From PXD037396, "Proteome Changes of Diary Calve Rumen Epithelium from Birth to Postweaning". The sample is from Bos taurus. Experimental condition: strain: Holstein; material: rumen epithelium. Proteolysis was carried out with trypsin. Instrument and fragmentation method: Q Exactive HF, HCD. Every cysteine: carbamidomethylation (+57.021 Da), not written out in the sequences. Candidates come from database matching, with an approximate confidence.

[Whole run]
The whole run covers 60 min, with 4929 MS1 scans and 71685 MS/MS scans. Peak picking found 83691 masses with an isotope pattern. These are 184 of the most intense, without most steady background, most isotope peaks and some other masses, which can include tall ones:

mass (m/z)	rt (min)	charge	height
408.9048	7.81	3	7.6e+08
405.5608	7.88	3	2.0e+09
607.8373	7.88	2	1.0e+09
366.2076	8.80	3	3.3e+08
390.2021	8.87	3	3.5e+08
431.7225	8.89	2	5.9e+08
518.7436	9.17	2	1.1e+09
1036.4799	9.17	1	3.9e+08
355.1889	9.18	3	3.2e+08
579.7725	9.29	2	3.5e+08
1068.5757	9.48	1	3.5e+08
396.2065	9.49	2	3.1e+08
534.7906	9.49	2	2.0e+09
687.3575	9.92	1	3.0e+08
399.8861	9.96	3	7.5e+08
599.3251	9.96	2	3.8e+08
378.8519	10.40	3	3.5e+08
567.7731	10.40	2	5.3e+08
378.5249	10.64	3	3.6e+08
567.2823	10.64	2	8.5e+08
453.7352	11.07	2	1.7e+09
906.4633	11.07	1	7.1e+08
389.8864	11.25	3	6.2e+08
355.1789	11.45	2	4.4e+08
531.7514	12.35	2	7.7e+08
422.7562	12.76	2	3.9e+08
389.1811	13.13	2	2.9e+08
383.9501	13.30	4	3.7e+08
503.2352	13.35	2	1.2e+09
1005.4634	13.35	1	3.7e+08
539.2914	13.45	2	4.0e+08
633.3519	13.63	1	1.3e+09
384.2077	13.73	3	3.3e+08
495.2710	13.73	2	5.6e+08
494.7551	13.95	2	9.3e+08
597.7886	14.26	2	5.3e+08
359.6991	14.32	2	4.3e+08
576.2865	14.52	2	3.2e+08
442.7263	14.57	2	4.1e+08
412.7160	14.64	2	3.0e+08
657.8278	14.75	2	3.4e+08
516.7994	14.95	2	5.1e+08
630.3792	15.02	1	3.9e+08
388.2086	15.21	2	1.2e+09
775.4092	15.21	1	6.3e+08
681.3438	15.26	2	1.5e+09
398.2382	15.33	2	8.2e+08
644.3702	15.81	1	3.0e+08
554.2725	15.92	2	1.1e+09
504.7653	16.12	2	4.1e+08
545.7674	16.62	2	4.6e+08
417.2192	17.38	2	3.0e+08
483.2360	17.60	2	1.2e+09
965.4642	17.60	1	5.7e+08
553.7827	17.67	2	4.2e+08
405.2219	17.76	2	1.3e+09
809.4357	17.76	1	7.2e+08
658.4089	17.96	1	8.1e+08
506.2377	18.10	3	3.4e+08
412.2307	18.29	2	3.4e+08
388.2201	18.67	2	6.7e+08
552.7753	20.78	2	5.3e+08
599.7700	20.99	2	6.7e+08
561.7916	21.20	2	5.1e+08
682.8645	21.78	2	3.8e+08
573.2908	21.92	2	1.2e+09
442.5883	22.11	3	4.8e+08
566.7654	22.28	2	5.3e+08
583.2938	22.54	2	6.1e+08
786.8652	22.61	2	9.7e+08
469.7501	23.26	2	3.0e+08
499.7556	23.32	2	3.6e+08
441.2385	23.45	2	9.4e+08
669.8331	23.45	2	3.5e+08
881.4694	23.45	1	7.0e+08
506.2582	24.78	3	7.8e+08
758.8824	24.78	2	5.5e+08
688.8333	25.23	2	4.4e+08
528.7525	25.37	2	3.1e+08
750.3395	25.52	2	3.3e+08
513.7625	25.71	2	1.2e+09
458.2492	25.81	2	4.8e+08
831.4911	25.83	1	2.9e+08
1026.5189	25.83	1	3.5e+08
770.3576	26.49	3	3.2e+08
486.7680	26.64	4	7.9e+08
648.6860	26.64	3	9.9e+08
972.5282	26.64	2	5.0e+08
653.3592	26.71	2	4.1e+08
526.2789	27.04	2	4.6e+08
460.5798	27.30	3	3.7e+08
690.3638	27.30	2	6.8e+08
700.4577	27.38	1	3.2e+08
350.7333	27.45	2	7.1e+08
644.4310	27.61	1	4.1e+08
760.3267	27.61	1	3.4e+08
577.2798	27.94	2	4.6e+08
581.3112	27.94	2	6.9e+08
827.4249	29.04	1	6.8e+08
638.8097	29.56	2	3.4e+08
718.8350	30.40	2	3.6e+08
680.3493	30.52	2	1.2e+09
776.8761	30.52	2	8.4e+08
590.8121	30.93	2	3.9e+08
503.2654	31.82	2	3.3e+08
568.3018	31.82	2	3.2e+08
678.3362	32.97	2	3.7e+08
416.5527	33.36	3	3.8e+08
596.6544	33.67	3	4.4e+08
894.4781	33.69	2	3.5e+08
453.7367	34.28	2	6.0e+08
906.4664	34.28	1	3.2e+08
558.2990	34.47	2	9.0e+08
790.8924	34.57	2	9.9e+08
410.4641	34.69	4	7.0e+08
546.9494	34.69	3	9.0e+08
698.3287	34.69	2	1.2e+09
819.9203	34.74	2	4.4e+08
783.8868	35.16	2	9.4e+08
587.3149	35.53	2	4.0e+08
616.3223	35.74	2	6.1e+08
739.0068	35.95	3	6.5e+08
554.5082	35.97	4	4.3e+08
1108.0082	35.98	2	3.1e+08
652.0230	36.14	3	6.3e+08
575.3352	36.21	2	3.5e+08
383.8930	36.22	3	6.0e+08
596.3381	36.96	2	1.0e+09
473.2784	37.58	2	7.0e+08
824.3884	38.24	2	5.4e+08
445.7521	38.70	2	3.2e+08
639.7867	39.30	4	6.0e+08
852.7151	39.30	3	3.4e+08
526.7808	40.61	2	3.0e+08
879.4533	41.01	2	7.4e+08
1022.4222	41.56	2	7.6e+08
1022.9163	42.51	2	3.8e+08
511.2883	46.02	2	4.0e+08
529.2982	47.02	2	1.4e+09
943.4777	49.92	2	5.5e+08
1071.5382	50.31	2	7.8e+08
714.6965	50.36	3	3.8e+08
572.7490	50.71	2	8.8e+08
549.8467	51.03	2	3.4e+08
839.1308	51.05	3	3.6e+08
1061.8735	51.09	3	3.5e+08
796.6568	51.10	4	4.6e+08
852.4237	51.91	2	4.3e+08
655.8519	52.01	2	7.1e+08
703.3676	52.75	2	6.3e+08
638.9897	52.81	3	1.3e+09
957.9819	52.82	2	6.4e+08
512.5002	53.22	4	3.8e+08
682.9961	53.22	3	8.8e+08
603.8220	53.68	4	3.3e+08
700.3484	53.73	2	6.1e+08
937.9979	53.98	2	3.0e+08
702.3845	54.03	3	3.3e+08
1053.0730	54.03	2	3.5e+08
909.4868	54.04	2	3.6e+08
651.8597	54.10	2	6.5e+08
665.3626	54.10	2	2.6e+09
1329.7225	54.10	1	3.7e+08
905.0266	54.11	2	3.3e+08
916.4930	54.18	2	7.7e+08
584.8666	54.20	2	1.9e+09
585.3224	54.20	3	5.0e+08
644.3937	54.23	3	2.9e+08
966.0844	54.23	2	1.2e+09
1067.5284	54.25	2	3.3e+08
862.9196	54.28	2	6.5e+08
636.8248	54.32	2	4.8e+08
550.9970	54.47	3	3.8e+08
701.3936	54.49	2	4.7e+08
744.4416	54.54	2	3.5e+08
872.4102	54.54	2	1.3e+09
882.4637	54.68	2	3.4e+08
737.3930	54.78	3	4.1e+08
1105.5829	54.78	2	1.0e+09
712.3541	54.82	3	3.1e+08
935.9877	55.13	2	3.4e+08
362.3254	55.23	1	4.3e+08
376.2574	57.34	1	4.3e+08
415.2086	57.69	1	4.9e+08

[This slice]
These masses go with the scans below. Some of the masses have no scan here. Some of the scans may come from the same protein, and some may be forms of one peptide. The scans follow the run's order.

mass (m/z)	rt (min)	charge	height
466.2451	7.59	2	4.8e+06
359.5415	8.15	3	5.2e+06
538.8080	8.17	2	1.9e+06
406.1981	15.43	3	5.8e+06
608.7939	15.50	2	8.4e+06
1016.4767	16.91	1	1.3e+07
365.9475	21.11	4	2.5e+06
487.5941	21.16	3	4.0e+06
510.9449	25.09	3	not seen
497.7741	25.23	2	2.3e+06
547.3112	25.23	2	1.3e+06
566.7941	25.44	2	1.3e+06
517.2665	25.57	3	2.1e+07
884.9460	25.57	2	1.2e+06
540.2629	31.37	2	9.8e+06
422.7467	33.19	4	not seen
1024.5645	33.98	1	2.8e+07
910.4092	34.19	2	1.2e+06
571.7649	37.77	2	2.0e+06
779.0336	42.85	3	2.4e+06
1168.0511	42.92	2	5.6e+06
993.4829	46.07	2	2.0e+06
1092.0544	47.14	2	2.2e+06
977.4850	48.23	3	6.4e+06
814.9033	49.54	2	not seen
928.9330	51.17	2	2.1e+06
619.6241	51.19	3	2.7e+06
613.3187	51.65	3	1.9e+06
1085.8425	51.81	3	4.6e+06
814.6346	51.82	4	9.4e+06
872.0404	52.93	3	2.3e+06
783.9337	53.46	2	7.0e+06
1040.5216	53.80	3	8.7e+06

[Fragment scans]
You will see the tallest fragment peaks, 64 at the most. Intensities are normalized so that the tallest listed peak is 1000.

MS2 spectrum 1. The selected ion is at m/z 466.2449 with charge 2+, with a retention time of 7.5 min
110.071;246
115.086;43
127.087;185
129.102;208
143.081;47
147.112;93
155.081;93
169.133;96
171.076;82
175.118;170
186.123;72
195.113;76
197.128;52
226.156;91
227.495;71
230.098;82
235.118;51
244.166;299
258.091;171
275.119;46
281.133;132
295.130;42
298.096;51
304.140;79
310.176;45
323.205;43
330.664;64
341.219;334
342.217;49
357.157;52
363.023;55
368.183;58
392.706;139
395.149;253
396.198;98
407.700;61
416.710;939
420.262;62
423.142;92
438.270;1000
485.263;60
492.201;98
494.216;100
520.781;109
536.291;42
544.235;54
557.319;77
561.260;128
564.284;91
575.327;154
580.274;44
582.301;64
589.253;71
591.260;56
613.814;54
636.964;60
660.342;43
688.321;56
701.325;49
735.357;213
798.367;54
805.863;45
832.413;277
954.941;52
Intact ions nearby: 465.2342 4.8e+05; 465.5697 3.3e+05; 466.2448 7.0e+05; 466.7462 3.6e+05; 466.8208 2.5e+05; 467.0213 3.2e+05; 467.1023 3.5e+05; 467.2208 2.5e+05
Labelled peaks:
- y1 +K, 147.112
- y4 +NWK, 575.327
- y5 +C, 735.357
- y5^2+, 368.183
- y6 +P, 832.413
- y6^2+, 416.710
- b2 +VP, 197.128
- b3 +C, 357.157
- y1-H2O, 129.102
- y4-H2O, 557.319
- a2, 169.133
- CNWK internal, 589.253
ID: VPCNWKK
P(correct): 80%
From: Midkine (MDK, F6RZG1), if the peptide is right

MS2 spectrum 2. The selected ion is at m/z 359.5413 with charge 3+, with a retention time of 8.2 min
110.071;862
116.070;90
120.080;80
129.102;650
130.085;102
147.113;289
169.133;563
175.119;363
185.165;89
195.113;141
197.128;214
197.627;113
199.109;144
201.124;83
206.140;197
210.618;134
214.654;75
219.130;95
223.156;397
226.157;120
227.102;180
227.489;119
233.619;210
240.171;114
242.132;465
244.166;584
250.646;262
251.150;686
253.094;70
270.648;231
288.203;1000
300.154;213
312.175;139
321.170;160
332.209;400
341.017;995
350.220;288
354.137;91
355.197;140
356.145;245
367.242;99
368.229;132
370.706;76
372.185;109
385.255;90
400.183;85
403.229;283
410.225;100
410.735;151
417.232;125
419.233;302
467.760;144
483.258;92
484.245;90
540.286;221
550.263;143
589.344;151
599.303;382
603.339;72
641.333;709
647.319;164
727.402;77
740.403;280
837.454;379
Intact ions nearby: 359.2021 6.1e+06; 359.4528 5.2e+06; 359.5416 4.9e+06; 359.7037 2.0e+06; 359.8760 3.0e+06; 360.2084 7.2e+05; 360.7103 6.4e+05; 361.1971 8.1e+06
Labelled peaks:
- y1 +K, 147.113
- y2 +P, 244.166
- y5 +PEE, 599.303
- y5^2+, 300.154
- y6 +K, 727.402
- b2 +HL, 251.150
- b3 +V, 350.220
- b7^2+, 417.232
- y1-H2O, 129.102
- y1-NH3, 130.085
- y2-H2O, 226.157
- y3-H2O, 355.197
- y4-H2O, 484.245
- b3-H2O, 332.209
- a2, 223.156
- PEE internal, 356.145
- imm H, 110.071
ID: HLVKPEEPK
P(correct): 99%
From: Large ribosomal subunit protein mL48 (MRPL48, Q2YDI5)

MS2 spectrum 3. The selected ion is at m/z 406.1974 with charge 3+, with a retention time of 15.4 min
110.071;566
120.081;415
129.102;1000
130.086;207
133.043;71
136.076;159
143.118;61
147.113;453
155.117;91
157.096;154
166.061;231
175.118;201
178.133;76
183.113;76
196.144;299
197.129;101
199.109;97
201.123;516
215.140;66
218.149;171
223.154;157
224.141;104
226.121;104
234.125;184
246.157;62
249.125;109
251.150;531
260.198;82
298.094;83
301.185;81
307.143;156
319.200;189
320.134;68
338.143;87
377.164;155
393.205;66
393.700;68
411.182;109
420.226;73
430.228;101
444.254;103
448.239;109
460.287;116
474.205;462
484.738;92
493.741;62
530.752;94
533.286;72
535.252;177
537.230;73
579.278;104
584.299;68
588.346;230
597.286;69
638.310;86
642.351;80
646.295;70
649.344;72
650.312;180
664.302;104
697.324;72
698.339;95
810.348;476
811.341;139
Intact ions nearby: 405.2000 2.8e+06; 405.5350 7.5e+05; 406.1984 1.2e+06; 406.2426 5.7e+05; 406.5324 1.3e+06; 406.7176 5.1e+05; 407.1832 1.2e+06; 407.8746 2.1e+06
Labelled peaks:
- y1 +K, 147.113
- y2 +A, 218.149
- y3 +T, 319.200
- y4 +E, 448.239
- y5 +M, 579.278
- y6 +A, 650.312
- y7 +C, 810.348
- y8^2+ +H, 474.205
- y9^2+ +L, 530.752
- b2 +GV, 157.096
- b6, 638.310
- y1-NH3, 130.086
- y2-NH3, 201.123
- y3-H2O, 301.185
- y4-H2O, 430.228
- a2, 129.102
- LH-CO internal, 223.154
- LH internal, 251.150
- HC internal, 298.094
- LHC internal, 411.182
- imm H, 110.071
- imm C(cam), 133.043
ID: GVLHCAMETAK
P(correct): 99%
From: Mitochondrial dicarboxylate carrier (SLC25A10, F1MBS4)

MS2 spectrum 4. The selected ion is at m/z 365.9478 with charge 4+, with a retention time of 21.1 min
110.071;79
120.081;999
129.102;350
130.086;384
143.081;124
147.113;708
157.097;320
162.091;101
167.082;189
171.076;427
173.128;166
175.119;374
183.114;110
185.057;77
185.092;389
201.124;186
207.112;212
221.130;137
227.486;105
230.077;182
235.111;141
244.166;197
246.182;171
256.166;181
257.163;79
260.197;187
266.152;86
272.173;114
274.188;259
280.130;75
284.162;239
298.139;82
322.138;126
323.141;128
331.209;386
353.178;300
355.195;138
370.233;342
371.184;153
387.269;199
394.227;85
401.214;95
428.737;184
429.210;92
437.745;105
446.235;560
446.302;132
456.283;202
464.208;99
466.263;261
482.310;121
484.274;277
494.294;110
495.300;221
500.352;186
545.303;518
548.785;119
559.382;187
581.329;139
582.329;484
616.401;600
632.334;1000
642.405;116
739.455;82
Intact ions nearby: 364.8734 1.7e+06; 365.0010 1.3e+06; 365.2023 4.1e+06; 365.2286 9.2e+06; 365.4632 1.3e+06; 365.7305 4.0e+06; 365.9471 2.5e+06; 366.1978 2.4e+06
Labelled peaks:
- y1 +R, 175.119
- y2 +P, 272.173
- y5 +NKK, 642.405
- y6 +P, 739.455
- y6^2+, 370.233
- b2 +FS, 235.111
- y9-NH3^2+, 548.785
- a2, 207.112
- imm F, 120.081
ID: FSLQDMPNKKPR
P(correct): 90%
From: UDP-glucose 6-dehydrogenase (UGDH, P12378)

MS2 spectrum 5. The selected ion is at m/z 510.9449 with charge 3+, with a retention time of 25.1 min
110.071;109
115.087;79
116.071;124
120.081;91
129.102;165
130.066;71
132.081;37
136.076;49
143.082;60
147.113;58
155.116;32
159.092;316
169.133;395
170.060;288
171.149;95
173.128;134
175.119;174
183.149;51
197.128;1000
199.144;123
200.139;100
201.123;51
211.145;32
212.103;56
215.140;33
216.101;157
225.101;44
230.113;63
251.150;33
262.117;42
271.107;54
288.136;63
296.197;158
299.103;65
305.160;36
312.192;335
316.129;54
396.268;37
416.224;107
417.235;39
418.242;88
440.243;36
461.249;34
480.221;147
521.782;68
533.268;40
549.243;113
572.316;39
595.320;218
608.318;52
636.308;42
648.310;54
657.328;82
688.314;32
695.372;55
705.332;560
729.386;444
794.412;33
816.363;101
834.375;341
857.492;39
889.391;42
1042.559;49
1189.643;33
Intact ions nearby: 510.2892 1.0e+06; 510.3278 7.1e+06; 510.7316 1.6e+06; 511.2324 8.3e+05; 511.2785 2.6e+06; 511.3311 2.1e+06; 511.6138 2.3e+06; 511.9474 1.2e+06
Labelled peaks:
- y1 +R, 175.119
- b6, 729.386
- b7 +K, 857.492
- y5-NH3, 657.328
- a3, 416.224
- imm W, 159.092
ID: KWEATLKQIEER
P(correct): 85%
From: DNA-directed primase/polymerase protein (PRIMPOL, Q08DZ8)
Probable second peptide in the scan: WEGVNMER, 2+, precursor 510.73. Ions: b2 316.129, y4 549.243, y5 648.310, y6 705.332, y7 834.375

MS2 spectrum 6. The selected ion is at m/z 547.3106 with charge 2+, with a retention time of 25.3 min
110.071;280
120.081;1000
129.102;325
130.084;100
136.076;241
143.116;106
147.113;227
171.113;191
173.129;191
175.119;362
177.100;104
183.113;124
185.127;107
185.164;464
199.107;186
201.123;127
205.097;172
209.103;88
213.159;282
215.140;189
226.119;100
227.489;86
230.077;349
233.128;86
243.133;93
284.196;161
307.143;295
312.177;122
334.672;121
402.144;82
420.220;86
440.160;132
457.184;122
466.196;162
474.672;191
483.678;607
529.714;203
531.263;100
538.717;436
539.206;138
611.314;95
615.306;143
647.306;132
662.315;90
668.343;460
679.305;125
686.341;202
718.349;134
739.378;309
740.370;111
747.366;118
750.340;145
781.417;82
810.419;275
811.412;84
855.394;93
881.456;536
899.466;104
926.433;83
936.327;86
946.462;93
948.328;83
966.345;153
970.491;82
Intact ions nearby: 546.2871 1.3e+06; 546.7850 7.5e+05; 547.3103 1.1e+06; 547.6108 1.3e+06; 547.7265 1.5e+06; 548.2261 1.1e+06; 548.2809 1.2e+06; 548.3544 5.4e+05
Labelled peaks:
- y1 +R, 175.119
- y2 +H, 312.177
- y6, 668.343
- y7 +A, 739.378
- y8 +A, 810.419
- y9 +A, 881.456
- b2 +VL, 213.159
- b3 +A, 284.196
- a2, 185.164
- imm H, 110.071
ID: VLAAAGGLEHR
P(correct): 99%
From: Cytochrome b-c1 complex subunit 1, mitochondrial (UQCRC1, P31800)

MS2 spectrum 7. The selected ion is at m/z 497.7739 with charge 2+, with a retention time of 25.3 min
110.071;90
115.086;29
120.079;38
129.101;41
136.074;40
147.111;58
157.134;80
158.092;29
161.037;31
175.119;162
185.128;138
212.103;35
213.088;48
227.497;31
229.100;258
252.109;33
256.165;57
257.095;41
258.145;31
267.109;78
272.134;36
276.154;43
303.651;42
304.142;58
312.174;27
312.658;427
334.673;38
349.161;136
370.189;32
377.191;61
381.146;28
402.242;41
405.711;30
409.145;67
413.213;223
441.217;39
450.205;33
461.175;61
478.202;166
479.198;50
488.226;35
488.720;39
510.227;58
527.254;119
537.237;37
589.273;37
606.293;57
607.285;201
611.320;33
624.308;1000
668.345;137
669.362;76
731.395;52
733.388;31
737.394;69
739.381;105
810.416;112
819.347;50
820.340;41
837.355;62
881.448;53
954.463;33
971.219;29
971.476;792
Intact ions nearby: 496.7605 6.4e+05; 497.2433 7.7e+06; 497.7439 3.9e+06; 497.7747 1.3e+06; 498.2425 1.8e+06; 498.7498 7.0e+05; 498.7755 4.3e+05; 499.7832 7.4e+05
Against scan 6, the neutral mass is about 99.07 Da lighter. The two peak together, so the shorter may have broken off the longer in the ion source. The peaks in common include scan 6's y1, y2, y6, y7, y8 and y9. Moved by the same mass: that scan's b3 to 185.128 (b2 here).
Labelled peaks:
- y1 +R, 175.119
- y2 +H, 312.174
- y3 +E, 441.217
- y5 +GL, 611.320
- y6 +G, 668.345
- y6^2+, 334.673
- y7 +A, 739.381
- y7^2+, 370.189
- y8 +A, 810.416
- y8^2+, 405.711
- y9 +A, 881.448
- b2 +LA, 185.128
- b3 +A, 256.165
- y1-NH3, 158.092
- a2, 157.134
- imm H, 110.071
ID: LAAAGGLEHR
P(correct): 99%
From: Cytochrome b-c1 complex subunit 1, mitochondrial (UQCRC1, P31800)

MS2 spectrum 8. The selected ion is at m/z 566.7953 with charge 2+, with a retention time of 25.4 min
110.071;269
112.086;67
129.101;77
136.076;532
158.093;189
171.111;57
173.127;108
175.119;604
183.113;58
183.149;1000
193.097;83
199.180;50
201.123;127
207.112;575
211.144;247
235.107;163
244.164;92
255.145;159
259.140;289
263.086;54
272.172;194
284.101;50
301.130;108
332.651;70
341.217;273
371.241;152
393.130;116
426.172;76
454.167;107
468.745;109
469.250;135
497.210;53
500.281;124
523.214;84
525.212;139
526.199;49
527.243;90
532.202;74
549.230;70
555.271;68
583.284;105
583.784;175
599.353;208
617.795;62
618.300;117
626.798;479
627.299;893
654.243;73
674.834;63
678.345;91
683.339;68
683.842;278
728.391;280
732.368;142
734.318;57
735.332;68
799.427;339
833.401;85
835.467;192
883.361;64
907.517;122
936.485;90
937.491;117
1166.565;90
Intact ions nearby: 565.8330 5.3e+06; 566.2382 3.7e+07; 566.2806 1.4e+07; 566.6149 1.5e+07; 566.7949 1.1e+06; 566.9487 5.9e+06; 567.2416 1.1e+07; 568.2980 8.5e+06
Labelled peaks:
- y1 +R, 175.119
- y6, 734.318
- y7 +V, 833.401
- b2 +VT, 201.123
- y1-NH3, 158.093
- b2-H2O, 183.113
- a2, 173.127
- imm R-NH3, 112.086
ID: VTVVDIN(+0.98)ESR
P(correct): 50%
From: UDP-glucose 6-dehydrogenase (UGDH, P12378), if the peptide is right

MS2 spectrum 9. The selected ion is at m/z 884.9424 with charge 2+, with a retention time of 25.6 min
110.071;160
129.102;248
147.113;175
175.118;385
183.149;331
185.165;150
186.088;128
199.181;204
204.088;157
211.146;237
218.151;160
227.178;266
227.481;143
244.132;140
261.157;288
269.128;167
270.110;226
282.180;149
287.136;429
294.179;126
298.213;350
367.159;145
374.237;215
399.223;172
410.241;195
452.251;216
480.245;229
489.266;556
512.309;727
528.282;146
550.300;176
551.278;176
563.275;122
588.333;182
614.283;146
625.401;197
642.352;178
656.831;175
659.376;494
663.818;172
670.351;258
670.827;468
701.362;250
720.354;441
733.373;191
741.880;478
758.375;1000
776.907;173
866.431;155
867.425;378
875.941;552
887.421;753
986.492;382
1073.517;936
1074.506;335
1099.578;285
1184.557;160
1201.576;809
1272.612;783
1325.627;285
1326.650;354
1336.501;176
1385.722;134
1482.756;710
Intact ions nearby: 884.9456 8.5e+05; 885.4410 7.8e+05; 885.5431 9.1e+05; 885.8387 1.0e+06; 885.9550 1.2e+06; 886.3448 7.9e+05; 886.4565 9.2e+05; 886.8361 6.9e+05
Labelled peaks:
- y1 +R, 175.118
- y6, 701.362
- y7 +G, 758.375
- y8 +E, 887.421
- y9 +V, 986.492
- y10 +S, 1073.517
- y11 +Q, 1201.576
- y12 +A, 1272.612
- y13 +L, 1385.722
- y14 +P, 1482.756
- y14^2+, 741.880
- b2 +QG, 186.088
- b3 +T, 287.136
- y11-NH3, 1184.557
- y14-NH3^2+, 733.373
- b3-H2O, 269.128
- b3-NH3, 270.110
- b4-NH3, 367.159
- b5-NH3, 480.245
- b6-H2O, 550.300
- b6-NH3, 551.278
- parent-H2O^2+, 875.941
- PL-CO internal, 183.149
- PL internal, 211.146
- PLA internal, 282.180
- PLAQ internal, 410.241
ID: QGTPLAQSVEGPSENVR
P(correct): 99%
From: Cytochrome b-c1 complex subunit 1, mitochondrial (UQCRC1, P31800)

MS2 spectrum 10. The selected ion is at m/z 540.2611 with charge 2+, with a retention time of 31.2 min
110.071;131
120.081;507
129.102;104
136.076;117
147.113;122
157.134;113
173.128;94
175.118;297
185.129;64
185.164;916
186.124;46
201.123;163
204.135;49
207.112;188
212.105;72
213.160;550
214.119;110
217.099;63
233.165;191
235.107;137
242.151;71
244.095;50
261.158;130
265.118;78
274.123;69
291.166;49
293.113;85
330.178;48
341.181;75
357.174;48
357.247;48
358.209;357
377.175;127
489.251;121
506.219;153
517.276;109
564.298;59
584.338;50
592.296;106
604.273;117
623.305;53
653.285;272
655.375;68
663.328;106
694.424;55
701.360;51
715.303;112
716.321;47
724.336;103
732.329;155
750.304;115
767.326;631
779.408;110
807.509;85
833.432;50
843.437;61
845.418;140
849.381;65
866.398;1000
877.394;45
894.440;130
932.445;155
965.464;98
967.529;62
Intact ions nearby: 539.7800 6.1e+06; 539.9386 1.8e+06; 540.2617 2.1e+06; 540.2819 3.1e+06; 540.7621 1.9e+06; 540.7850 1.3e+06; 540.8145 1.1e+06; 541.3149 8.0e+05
Against scan 4, the neutral mass is about 381.25 Da lighter. The peaks in common include that scan's b2. Moved by the same mass: that scan's y5 to 261.158 (y2 here), y6 to 358.209 (y3 here).
Labelled peaks:
- y1 +K, 147.113
- y2 +N, 261.158
- y3 +P, 358.209
- y4 +M, 489.251
- y5 +D, 604.273
- y6 +Q, 732.329
- y7 +L, 845.418
- y8 +S, 932.445
- b2 +FS, 235.107
- y1-H2O, 129.102
- y3-NH3, 341.181
- y6-NH3, 715.303
- b2-H2O, 217.099
- b3-H2O, 330.178
- a2, 207.112
- LQD internal, 357.174
- imm F, 120.081
ID: FSLQDMPNK
P(correct): 99%
From: UDP-glucose 6-dehydrogenase (UGDH, P12378)

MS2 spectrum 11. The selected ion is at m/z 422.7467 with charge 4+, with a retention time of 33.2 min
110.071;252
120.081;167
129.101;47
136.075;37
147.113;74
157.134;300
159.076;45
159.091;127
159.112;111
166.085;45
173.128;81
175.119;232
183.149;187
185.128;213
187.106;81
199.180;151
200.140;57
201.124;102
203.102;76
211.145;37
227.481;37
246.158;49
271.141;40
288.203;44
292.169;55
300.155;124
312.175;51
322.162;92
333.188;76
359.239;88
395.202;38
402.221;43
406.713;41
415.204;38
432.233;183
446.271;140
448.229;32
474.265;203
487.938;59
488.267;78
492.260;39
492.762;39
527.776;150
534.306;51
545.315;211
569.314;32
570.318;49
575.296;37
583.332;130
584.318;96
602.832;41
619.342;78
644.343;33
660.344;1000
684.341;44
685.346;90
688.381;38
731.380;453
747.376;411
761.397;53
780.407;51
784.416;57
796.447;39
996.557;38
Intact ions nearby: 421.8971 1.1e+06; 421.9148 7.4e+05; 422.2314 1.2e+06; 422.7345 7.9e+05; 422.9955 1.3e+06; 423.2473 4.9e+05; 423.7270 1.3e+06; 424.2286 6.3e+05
Labelled peaks:
- y1 +R, 175.119
- y2 +A, 246.158
- y3 +S, 333.188
- y4 +L, 446.271
- y5 +H, 583.332
- y5^2+, 292.169
- y7 +NV, 796.447
- y9 +SI, 996.557
- y10^2+ +A, 534.306
- y11^2+ +H, 602.832
- y11^3+, 402.221
- y14^3+ +SGL, 487.938
- a2, 199.180
- imm H, 110.071
ID: LISGLHASINVHLSAR
P(correct): 99%
From: ERO1-like protein alpha (ERO1A, A5PJN2)
Probable second peptide in the scan: VSWDALR, 2+, precursor 423.73. Ions: b2 187.106, y2 288.203, y3 359.239, y4 474.265, y5 660.344, y6 747.376

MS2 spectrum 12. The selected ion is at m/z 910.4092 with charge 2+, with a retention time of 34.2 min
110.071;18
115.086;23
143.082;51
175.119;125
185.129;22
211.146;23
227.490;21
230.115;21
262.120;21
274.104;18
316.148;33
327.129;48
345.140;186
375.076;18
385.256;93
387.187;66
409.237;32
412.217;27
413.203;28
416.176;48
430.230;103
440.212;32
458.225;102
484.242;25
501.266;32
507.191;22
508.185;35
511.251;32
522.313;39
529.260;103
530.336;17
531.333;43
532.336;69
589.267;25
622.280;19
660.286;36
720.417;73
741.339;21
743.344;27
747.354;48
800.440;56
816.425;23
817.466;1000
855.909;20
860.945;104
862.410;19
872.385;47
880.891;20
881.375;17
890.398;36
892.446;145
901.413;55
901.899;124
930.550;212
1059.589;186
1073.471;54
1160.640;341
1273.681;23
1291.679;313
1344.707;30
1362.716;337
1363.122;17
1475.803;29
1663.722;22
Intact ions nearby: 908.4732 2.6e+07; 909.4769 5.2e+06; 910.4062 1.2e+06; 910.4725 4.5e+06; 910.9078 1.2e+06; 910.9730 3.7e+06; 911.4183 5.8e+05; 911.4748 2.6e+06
Labelled peaks:
- y1 +R, 175.119
- y6, 747.354
- y13, 1663.722
- b4, 511.251
- b8, 1073.471
- parent-H2O^2+, 901.413
- parent-NH3^2+, 901.899
ID: RPCPFWNDINQCGR
P(correct): 90%
From: ERO1-like protein alpha (ERO1A, A5PJN2)

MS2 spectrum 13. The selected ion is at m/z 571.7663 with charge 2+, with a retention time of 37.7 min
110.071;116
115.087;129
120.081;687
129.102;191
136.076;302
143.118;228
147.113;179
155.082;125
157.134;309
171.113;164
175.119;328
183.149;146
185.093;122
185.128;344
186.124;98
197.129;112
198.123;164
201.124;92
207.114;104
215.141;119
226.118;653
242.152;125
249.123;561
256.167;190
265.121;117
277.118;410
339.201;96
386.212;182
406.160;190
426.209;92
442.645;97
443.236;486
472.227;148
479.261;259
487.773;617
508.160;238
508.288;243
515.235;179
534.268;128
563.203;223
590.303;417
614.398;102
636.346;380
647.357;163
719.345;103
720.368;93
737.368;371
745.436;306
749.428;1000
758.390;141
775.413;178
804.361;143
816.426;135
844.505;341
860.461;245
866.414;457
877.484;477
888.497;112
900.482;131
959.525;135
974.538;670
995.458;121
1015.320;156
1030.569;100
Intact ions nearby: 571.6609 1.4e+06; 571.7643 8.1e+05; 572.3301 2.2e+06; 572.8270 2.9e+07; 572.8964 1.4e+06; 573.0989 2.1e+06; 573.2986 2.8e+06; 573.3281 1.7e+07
Labelled peaks: none made
ID: unidentified
A peptide near this m/z would explain some peaks: LAALQLMQQK, 2+, precursor 572.33. Ions: y1 147.113, b2 185.128, b3 256.167, y4 534.268, y5 647.357, y6 775.413, y7 888.497, y9 1030.569

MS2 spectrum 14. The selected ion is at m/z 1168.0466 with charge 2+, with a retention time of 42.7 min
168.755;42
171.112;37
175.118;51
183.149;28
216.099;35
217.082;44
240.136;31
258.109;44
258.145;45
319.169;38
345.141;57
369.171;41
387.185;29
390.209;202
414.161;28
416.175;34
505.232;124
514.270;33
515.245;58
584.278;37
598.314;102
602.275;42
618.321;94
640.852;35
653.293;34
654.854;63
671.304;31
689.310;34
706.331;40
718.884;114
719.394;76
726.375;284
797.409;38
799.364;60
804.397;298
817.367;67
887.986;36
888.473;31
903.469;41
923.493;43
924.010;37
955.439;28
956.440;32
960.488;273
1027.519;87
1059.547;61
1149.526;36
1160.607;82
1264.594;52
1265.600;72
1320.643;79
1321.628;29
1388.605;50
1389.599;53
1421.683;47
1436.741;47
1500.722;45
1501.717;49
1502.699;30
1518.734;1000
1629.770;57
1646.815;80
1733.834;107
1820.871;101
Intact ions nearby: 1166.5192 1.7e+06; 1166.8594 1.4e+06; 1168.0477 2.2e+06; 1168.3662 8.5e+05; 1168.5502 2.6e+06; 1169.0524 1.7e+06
Labelled peaks:
- y1 +R, 175.118
- y3 +GS, 319.169
- y4 +A, 390.209
- y5 +D, 505.232
- y6 +I, 618.321
- y7 +W, 804.397
- y8 +V, 903.469
- y9 +G, 960.488
- y10 +V, 1059.547
- y11 +T, 1160.607
- y12 +C, 1320.643
- y13 +T, 1421.683
- y14 +P, 1518.734
- y15 +Q, 1646.815
- y16 +S, 1733.834
- y17 +S, 1820.871
- b2 +VA, 171.112
- b3 +S, 258.145
- b4 +E, 387.185
- b5 +Q, 515.245
- b6 +S, 602.275
- b7 +S, 689.310
- b8 +Q, 817.367
- y14-H2O, 1500.722
- y14-NH3, 1501.717
- y15-NH3, 1629.770
- b3-H2O, 240.136
- b4-H2O, 369.171
- b7-H2O, 671.304
- b8-H2O, 799.364
- QS internal, 216.099
- SE internal, 217.082
- EQ internal, 258.109
- SEQ internal, 345.141
- ASEQ internal, 416.175
ID: VASEQSSQPTCTVGVWIDAGSR
P(correct): 99%
From: Cytochrome b-c1 complex subunit 1, mitochondrial (UQCRC1, P31800)

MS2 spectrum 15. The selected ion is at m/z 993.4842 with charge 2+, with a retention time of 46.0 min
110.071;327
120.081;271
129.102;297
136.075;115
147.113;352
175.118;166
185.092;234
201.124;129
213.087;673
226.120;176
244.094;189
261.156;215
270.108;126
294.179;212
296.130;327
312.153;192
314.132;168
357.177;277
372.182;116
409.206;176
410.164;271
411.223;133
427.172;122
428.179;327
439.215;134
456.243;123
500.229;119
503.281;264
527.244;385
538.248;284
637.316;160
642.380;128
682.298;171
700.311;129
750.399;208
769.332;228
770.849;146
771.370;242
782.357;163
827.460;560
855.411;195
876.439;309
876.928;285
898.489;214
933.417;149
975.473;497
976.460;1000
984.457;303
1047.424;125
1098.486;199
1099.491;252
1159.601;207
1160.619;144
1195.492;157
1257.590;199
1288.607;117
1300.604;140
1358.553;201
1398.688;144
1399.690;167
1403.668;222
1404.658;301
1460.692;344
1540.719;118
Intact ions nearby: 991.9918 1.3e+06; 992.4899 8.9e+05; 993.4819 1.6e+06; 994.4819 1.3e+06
Labelled peaks:
- y1 +K, 147.113
- y8, 898.489
- y12, 1403.668
- y13 +H, 1540.719
- y13^2+, 770.849
- y1-H2O, 129.102
- parent-NH3^2+, 984.457
- imm H, 110.071
- imm F, 120.081
ID: SFPLHFDENSFFAGNKK with an M+1 precursor
P(correct): 50%
From: ERO1-like protein alpha (ERO1A, A5PJN2), if the peptide is right

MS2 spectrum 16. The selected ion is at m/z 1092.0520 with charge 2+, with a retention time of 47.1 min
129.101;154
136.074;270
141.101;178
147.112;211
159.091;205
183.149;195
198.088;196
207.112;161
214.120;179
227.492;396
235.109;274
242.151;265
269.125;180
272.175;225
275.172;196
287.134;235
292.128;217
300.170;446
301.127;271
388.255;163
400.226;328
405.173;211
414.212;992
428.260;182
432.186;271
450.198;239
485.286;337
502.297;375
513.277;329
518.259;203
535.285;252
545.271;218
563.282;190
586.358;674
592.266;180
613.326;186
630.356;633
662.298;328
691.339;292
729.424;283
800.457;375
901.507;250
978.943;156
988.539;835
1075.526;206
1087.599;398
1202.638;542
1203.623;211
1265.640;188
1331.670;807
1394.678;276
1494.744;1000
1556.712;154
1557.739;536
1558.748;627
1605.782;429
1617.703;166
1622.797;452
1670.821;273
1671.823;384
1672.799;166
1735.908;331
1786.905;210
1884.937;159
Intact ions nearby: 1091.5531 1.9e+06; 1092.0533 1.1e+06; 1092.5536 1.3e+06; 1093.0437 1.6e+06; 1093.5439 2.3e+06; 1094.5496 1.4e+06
Labelled peaks:
- y1 +K, 147.112
- y5, 586.358
- y10, 1265.640
- y11 +E, 1394.678
- y12 +Y, 1557.739
- y13 +I, 1670.821
- b2 +IW, 300.170
- b3 +N, 414.212
- b4 +V, 513.277
- y1-H2O, 129.101
- a2, 272.175
- a4, 485.286
- imm Y, 136.074
- imm W, 159.091
- y12 iso1, 1558.748
- y13 iso1, 1671.823
ID: IWNVIYEEN(+0.98)CFKPQTIK
P(correct): 70%
From: ERO1-like protein alpha (ERO1A, A5PJN2), if the peptide is right

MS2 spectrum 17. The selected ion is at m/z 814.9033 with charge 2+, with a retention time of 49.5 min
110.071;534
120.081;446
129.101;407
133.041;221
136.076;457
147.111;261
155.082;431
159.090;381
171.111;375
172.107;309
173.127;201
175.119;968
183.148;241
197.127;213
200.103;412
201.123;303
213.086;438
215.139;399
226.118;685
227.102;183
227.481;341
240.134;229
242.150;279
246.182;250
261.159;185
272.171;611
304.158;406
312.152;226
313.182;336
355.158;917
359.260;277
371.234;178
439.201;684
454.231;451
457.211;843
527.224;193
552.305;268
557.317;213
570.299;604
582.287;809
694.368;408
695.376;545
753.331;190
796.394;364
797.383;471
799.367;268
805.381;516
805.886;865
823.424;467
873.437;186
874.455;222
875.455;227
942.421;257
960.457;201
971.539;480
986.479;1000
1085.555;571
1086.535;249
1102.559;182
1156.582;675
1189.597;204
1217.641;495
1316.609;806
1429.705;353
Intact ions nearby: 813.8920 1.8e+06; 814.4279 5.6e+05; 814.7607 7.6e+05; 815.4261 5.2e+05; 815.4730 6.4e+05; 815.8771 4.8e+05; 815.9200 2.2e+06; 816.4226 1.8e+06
Labelled peaks:
- y1 +R, 175.119
- y2 +P, 272.171
- y3 +V, 371.234
- y4 +W, 557.317
- y5 +H, 694.368
- y6 +E, 823.424
- y7 +Y, 986.479
- y8 +V, 1085.555
- y9 +A, 1156.582
- y10 +C, 1316.609
- y11 +L, 1429.705
- b2 +QA, 200.103
- b3 +L, 313.182
- b5-NH3, 527.224
- a2, 172.107
- parent-H2O^2+, 805.886
- imm H, 110.071
- imm C(cam), 133.041
- imm Y, 136.076
- imm W, 159.090
ID: QALCAVYEHWVPR
P(correct): 99%
From: UDP-glucose 6-dehydrogenase (UGDH, P12378)

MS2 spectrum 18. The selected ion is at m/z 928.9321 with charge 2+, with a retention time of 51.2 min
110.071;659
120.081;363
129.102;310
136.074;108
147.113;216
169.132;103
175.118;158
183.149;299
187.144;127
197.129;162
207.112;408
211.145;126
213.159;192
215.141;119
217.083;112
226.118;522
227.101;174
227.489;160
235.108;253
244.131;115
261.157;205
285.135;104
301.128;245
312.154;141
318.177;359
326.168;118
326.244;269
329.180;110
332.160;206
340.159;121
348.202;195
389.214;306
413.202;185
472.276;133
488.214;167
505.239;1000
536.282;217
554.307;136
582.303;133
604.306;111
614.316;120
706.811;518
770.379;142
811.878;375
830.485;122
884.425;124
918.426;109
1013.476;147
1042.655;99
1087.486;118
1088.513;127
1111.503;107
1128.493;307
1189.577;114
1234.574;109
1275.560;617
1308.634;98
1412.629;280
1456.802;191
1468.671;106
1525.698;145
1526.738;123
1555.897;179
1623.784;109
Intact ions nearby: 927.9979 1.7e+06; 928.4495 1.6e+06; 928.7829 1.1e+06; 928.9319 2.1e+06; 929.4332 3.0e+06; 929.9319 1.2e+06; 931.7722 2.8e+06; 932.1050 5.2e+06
Labelled peaks:
- y1 +K, 147.113
- y2 +N, 261.157
- y3 +G, 318.177
- y4 +A, 389.214
- y5 +F, 536.282
- y7 +SF, 770.379
- y8 +N, 884.425
- y9 +E, 1013.476
- y10 +D, 1128.493
- y11 +F, 1275.560
- y12 +H, 1412.629
- y12^2+, 706.811
- y13 +L, 1525.698
- y14^2+ +P, 811.878
- b2 +SF, 235.108
- b3 +P, 332.160
- b5 +LH, 582.303
- b9, 1087.486
- b12 +SFF, 1468.671
- y1-H2O, 129.102
- y2-NH3, 244.131
- a2, 207.112
- a5, 554.307
- PL-CO internal, 183.149
- PL internal, 211.145
- HF internal, 285.135
- PLH internal, 348.202
- imm H, 110.071
- imm F, 120.081
ID: SFPLHFDENSFFAGNK
P(correct): 99%
From: ERO1-like protein alpha (ERO1A, A5PJN2)

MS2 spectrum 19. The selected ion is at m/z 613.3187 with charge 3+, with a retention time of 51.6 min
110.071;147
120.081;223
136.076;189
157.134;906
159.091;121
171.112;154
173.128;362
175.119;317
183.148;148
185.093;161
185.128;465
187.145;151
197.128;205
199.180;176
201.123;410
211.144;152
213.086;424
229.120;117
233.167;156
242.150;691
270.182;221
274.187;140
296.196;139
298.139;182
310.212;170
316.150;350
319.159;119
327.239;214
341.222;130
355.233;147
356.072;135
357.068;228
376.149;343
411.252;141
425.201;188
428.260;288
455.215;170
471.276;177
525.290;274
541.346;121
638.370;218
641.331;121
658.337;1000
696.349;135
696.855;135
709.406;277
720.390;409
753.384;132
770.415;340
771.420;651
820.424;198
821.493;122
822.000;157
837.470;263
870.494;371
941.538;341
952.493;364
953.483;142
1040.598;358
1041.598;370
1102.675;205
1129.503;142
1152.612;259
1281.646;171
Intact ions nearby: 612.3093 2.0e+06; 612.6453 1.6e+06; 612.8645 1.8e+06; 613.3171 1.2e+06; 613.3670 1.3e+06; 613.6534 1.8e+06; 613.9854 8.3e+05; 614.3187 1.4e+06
Labelled peaks:
- y1 +R, 175.119
- y2 +V, 274.187
- y3 +H, 411.252
- y4 +N, 525.290
- y5 +L, 638.370
- y6 +A, 709.406
- y7 +Q, 837.470
- y8 +D, 952.493
- y10 +SL, 1152.612
- y11 +E, 1281.646
- y11^2+, 641.331
- b2 +LS, 201.123
- b3 +D, 316.150
- y12-H2O^2+, 696.349
- y12-NH3^2+, 696.855
- y13-NH3^2+, 753.384
- b3-H2O, 298.139
- a2, 173.128
- imm H, 110.071
ID: LSDLQESLDQALNHVR
P(correct): 99%
From: Laminin subunit alpha-4 (LAMA4, A0A3Q1N9E9)

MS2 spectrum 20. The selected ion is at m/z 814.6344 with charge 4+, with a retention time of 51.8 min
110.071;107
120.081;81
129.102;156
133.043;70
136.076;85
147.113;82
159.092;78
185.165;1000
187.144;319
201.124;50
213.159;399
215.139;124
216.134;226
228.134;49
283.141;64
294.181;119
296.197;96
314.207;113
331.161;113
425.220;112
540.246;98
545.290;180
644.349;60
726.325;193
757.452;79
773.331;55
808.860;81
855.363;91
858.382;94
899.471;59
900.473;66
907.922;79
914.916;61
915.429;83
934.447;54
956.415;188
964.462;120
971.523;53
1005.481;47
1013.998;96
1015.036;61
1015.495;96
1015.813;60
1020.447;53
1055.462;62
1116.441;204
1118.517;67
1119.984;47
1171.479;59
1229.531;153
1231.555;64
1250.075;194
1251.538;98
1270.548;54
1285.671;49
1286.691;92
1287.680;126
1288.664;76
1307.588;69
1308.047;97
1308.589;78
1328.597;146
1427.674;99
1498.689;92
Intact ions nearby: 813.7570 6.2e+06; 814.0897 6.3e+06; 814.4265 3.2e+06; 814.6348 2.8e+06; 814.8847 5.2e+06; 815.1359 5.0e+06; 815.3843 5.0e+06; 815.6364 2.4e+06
Labelled peaks:
- y1 +K, 147.113
- y2 +F, 294.181
- y3 +M, 425.220
- y4 +D, 540.246
- y5 +W, 726.325
- y6 +E, 855.363
- y7 +T, 956.415
- y8 +C, 1116.441
- y9 +I, 1229.531
- y10 +V, 1328.597
- y11 +V, 1427.674
- y12 +A, 1498.689
- y18^2+, 1055.462
- y19^2+ +E, 1119.984
- b2 +LV, 213.159
- b3 +T, 314.207
- b7, 757.452
- b18^2+, 964.462
- b19^2+ +V, 1013.998
- y1-H2O, 129.102
- b3-H2O, 296.197
- b19-NH3^2+, 1005.481
- a2, 185.165
- TI-CO internal, 187.144
- VT internal, 201.124
- TI internal, 215.139
- SK internal, 216.134
- SKD internal, 331.161
- imm H, 110.071
- imm F, 120.081
- imm C(cam), 133.043
- imm Y, 136.076
- imm W, 159.092
ID: LVTISKDPYEACDGAHAVVICTEWDMFK
P(correct): 99%
From: UDP-glucose 6-dehydrogenase (UGDH, P12378)

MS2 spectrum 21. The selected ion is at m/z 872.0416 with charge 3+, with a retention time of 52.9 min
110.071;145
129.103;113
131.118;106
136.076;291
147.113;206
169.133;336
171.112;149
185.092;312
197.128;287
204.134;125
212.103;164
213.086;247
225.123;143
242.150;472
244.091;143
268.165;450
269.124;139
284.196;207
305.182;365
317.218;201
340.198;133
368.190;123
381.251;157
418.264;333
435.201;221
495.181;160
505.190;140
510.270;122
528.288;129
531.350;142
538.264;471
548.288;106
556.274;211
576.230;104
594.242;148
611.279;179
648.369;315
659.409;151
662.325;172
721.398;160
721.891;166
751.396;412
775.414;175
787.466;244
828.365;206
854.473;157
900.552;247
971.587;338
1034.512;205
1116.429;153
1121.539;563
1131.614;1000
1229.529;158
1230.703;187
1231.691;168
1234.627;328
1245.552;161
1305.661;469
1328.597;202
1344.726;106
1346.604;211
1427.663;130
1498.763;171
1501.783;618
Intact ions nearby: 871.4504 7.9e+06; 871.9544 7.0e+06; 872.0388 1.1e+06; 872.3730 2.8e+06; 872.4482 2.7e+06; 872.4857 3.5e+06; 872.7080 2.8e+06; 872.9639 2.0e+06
Relative to scan 20, the neutral mass is about 641.41 Da lighter. The peaks in common include that scan's y1, y9, y10 and y11.
Labelled peaks:
- y1 +K, 147.113
- y9, 1229.529
- y10 +V, 1328.597
- y11 +V, 1427.663
- b2 +DP, 213.086
- b4 +YE, 505.190
- b5 +A, 576.230
- y1-H2O, 129.103
- a2, 185.092
- imm H, 110.071
- imm Y, 136.076
ID: DPYEACDGAHAVVICTEWDMFK
P(correct): 90%
From: UDP-glucose 6-dehydrogenase (UGDH, P12378)
Probable second peptide in the scan: DQGPNVCALQQILGTK, 2+, precursor 871.44. Ions: b2 244.091, y3 305.182, y4 418.264, y5 531.350, b6 611.279, y6 659.409, y7 787.466, y8 900.552, y9 971.587, y10 1131.614, y12 1344.726

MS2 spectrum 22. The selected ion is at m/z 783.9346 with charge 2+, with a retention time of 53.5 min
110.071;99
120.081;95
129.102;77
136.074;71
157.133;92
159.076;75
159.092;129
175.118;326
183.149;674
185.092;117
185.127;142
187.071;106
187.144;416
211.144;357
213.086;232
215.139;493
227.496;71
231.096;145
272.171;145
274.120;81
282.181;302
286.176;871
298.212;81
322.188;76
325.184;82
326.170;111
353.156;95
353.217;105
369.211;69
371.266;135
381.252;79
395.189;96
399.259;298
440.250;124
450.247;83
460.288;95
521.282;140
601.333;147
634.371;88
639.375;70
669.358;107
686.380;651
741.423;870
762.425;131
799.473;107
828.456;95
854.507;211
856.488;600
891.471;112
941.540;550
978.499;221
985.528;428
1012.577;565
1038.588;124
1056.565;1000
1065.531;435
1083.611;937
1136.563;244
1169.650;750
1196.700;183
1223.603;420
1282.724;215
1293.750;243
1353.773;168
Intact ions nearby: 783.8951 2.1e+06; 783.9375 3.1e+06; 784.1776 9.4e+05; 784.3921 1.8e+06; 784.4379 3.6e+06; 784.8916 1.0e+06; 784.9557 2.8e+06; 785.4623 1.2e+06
Labelled peaks:
- y1 +R, 175.118
- y6, 741.423
- y7 +L, 854.507
- y8 +S, 941.540
- y9 +A, 1012.577
- y10 +A, 1083.611
- y11 +I, 1196.700
- y12 +P, 1293.750
- b2 +WS, 274.120
- b3-H2O, 353.156
- PIA internal, 282.181
- PIAA internal, 353.217
- SPIA internal, 369.211
- PIAAS internal, 440.250
- imm W, 159.092
ID: WSPIAASLPELVQR
P(correct): 99%
From: Dynactin subunit 2 (DCTN2, Q3ZCF0)
Probable second peptide in the scan: ETISASSEQLAQFR, 2+, precursor 783.89. Ions: b2 231.096, y2 322.188, y3 450.247, y4 521.282, y6 762.425, y7 891.471, y8 978.499, y9 1065.531, y10 1136.563, y11 1223.603

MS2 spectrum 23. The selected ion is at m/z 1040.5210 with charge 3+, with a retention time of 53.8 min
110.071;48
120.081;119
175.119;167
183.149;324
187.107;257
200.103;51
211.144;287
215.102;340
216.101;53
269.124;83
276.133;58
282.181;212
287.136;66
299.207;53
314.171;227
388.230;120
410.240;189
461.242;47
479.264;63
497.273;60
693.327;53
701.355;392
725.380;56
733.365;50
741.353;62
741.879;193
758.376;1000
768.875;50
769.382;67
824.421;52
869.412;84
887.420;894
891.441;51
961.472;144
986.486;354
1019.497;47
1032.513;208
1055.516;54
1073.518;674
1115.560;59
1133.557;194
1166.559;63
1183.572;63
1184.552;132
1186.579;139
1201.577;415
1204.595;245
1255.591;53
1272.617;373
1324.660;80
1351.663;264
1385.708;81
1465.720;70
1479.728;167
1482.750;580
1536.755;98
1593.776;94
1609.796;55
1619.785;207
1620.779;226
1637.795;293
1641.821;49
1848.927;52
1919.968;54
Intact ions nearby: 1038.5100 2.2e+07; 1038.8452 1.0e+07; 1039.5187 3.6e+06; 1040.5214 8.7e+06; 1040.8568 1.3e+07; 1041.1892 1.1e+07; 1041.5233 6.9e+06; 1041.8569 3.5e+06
Compared with scan 9, this peptide measures about 1350.67 Da heavier. The peaks in common include scan 9's y8, y9, y10, y11, y12, y13, y14 and y14^2+. Moved by the same mass: that scan's b2 to 1536.755 (b14 here), b3 to 1637.795 (b15 here).
Labelled peaks:
- y1 +R, 175.119
- y3 +NV, 388.230
- y6 +PSE, 701.355
- y7 +G, 758.376
- y8 +E, 887.420
- y9 +V, 986.486
- y10 +S, 1073.518
- y11 +Q, 1201.577
- y12 +A, 1272.617
- y13 +L, 1385.708
- y14 +P, 1482.750
- y14^2+, 741.879
- b2 +DV, 215.102
- b3 +V, 314.171
- b4 +F, 461.242
- b7 +SYL, 824.421
- b8 +H, 961.472
- b9 +A, 1032.513
- b10 +T, 1133.557
- b11 +A, 1204.595
- b12 +F, 1351.663
- b13 +Q, 1479.728
- b14 +G, 1536.755
- b14^2+, 768.875
- b15 +T, 1637.795
- y7-NH3, 741.353
- y8-H2O, 869.412
- y10-H2O, 1055.516
- y11-H2O, 1183.572
- y11-NH3, 1184.552
- y12-NH3, 1255.591
- y14-NH3, 1465.720
- y14-NH3^2+, 733.365
- b6-H2O, 693.327
- b10-H2O, 1115.560
- b11-H2O, 1186.579
- b15-H2O, 1619.785
- b15-NH3, 1620.779
- a2, 187.107
- a15, 1609.796
- PL-CO internal, 183.149
- AQ internal, 200.103
- PL internal, 211.144
- QGT-H2O internal, 269.124
- FQ internal, 276.133
- PLA internal, 282.181
- QGT internal, 287.136
- PLAQ internal, 410.240
- PLAQS internal, 497.273
- imm H, 110.071
- imm F, 120.081
- b14^2+ iso1, 769.382
ID: DVVFSYLHATAFQGTPLAQSVEGPSENVR
P(correct): 99%
From: a variant or close relative of Cytochrome b-c1 complex subunit 1, mitochondrial (UQCRC1, P31800)

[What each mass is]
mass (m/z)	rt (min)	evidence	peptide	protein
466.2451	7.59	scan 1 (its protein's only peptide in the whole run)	VPCNWKK (uncertain)	MDK, if the peptide is right (rests on one peptide)
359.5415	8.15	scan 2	HLVKPEEPK	MRPL48
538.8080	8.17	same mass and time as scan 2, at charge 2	HLVKPEEPK	MRPL48
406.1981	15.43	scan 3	GVLHCAMETAK	SLC25A10
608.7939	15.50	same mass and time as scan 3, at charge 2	GVLHCAMETAK	SLC25A10
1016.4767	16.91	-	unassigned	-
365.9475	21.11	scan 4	FSLQDMPNKKPR	UGDH
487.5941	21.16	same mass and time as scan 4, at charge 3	FSLQDMPNKKPR	UGDH
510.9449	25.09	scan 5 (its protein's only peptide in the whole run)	KWEATLKQIEER	PRIMPOL (rests on one peptide)
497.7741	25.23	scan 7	LAAAGGLEHR	UQCRC1
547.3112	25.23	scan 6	VLAAAGGLEHR	UQCRC1
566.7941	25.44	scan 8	VTVVDIN(+0.98)ESR (uncertain)	UGDH, if the peptide is right
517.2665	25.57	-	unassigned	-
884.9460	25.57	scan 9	QGTPLAQSVEGPSENVR	UQCRC1
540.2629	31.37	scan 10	FSLQDMPNK	UGDH
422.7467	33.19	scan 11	LISGLHASINVHLSAR	ERO1A
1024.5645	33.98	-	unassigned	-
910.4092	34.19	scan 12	RPCPFWNDINQCGR	ERO1A
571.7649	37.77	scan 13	unassigned	-
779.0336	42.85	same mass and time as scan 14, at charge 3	VASEQSSQPTCTVGVWIDAGSR	UQCRC1
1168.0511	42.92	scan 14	VASEQSSQPTCTVGVWIDAGSR	UQCRC1
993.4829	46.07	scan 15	SFPLHFDENSFFAGNKK with an M+1 precursor (uncertain)	ERO1A, if the peptide is right
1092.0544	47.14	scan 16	IWNVIYEEN(+0.98)CFKPQTIK (uncertain)	ERO1A, if the peptide is right
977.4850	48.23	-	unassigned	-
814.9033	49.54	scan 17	QALCAVYEHWVPR	UGDH
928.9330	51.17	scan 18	SFPLHFDENSFFAGNK	ERO1A
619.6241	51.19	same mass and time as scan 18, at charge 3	SFPLHFDENSFFAGNK	ERO1A
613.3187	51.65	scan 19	LSDLQESLDQALNHVR	LAMA4
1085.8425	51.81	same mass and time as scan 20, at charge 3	LVTISKDPYEACDGAHAVVICTEWDMFK	UGDH
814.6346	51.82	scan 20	LVTISKDPYEACDGAHAVVICTEWDMFK	UGDH
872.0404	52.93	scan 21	DPYEACDGAHAVVICTEWDMFK	UGDH
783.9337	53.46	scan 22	WSPIAASLPELVQR	DCTN2
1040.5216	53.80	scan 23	DVVFSYLHATAFQGTPLAQSVEGPSENVR	a variant or close relative of UQCRC1

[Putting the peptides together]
- Scans 4, 10, 17, 20 and 21: 5 peptides of UDP-glucose 6-dehydrogenase (UGDH, P12378). These scans cover residues 193-205, 394-421 and 482-493 of its 494 residues. Scan 8 may belong here too.
- Scans 6, 7, 9, 14 and 23: 5 peptides of Cytochrome b-c1 complex subunit 1, mitochondrial (UQCRC1, P31800) or of its close relatives.
- Scans 11, 12 and 18: 3 peptides of ERO1-like protein alpha (ERO1A, A5PJN2). These scans cover residues 83-96, 250-265 and 353-368 of its 468 residues. Scans 15 and 16 may belong here too.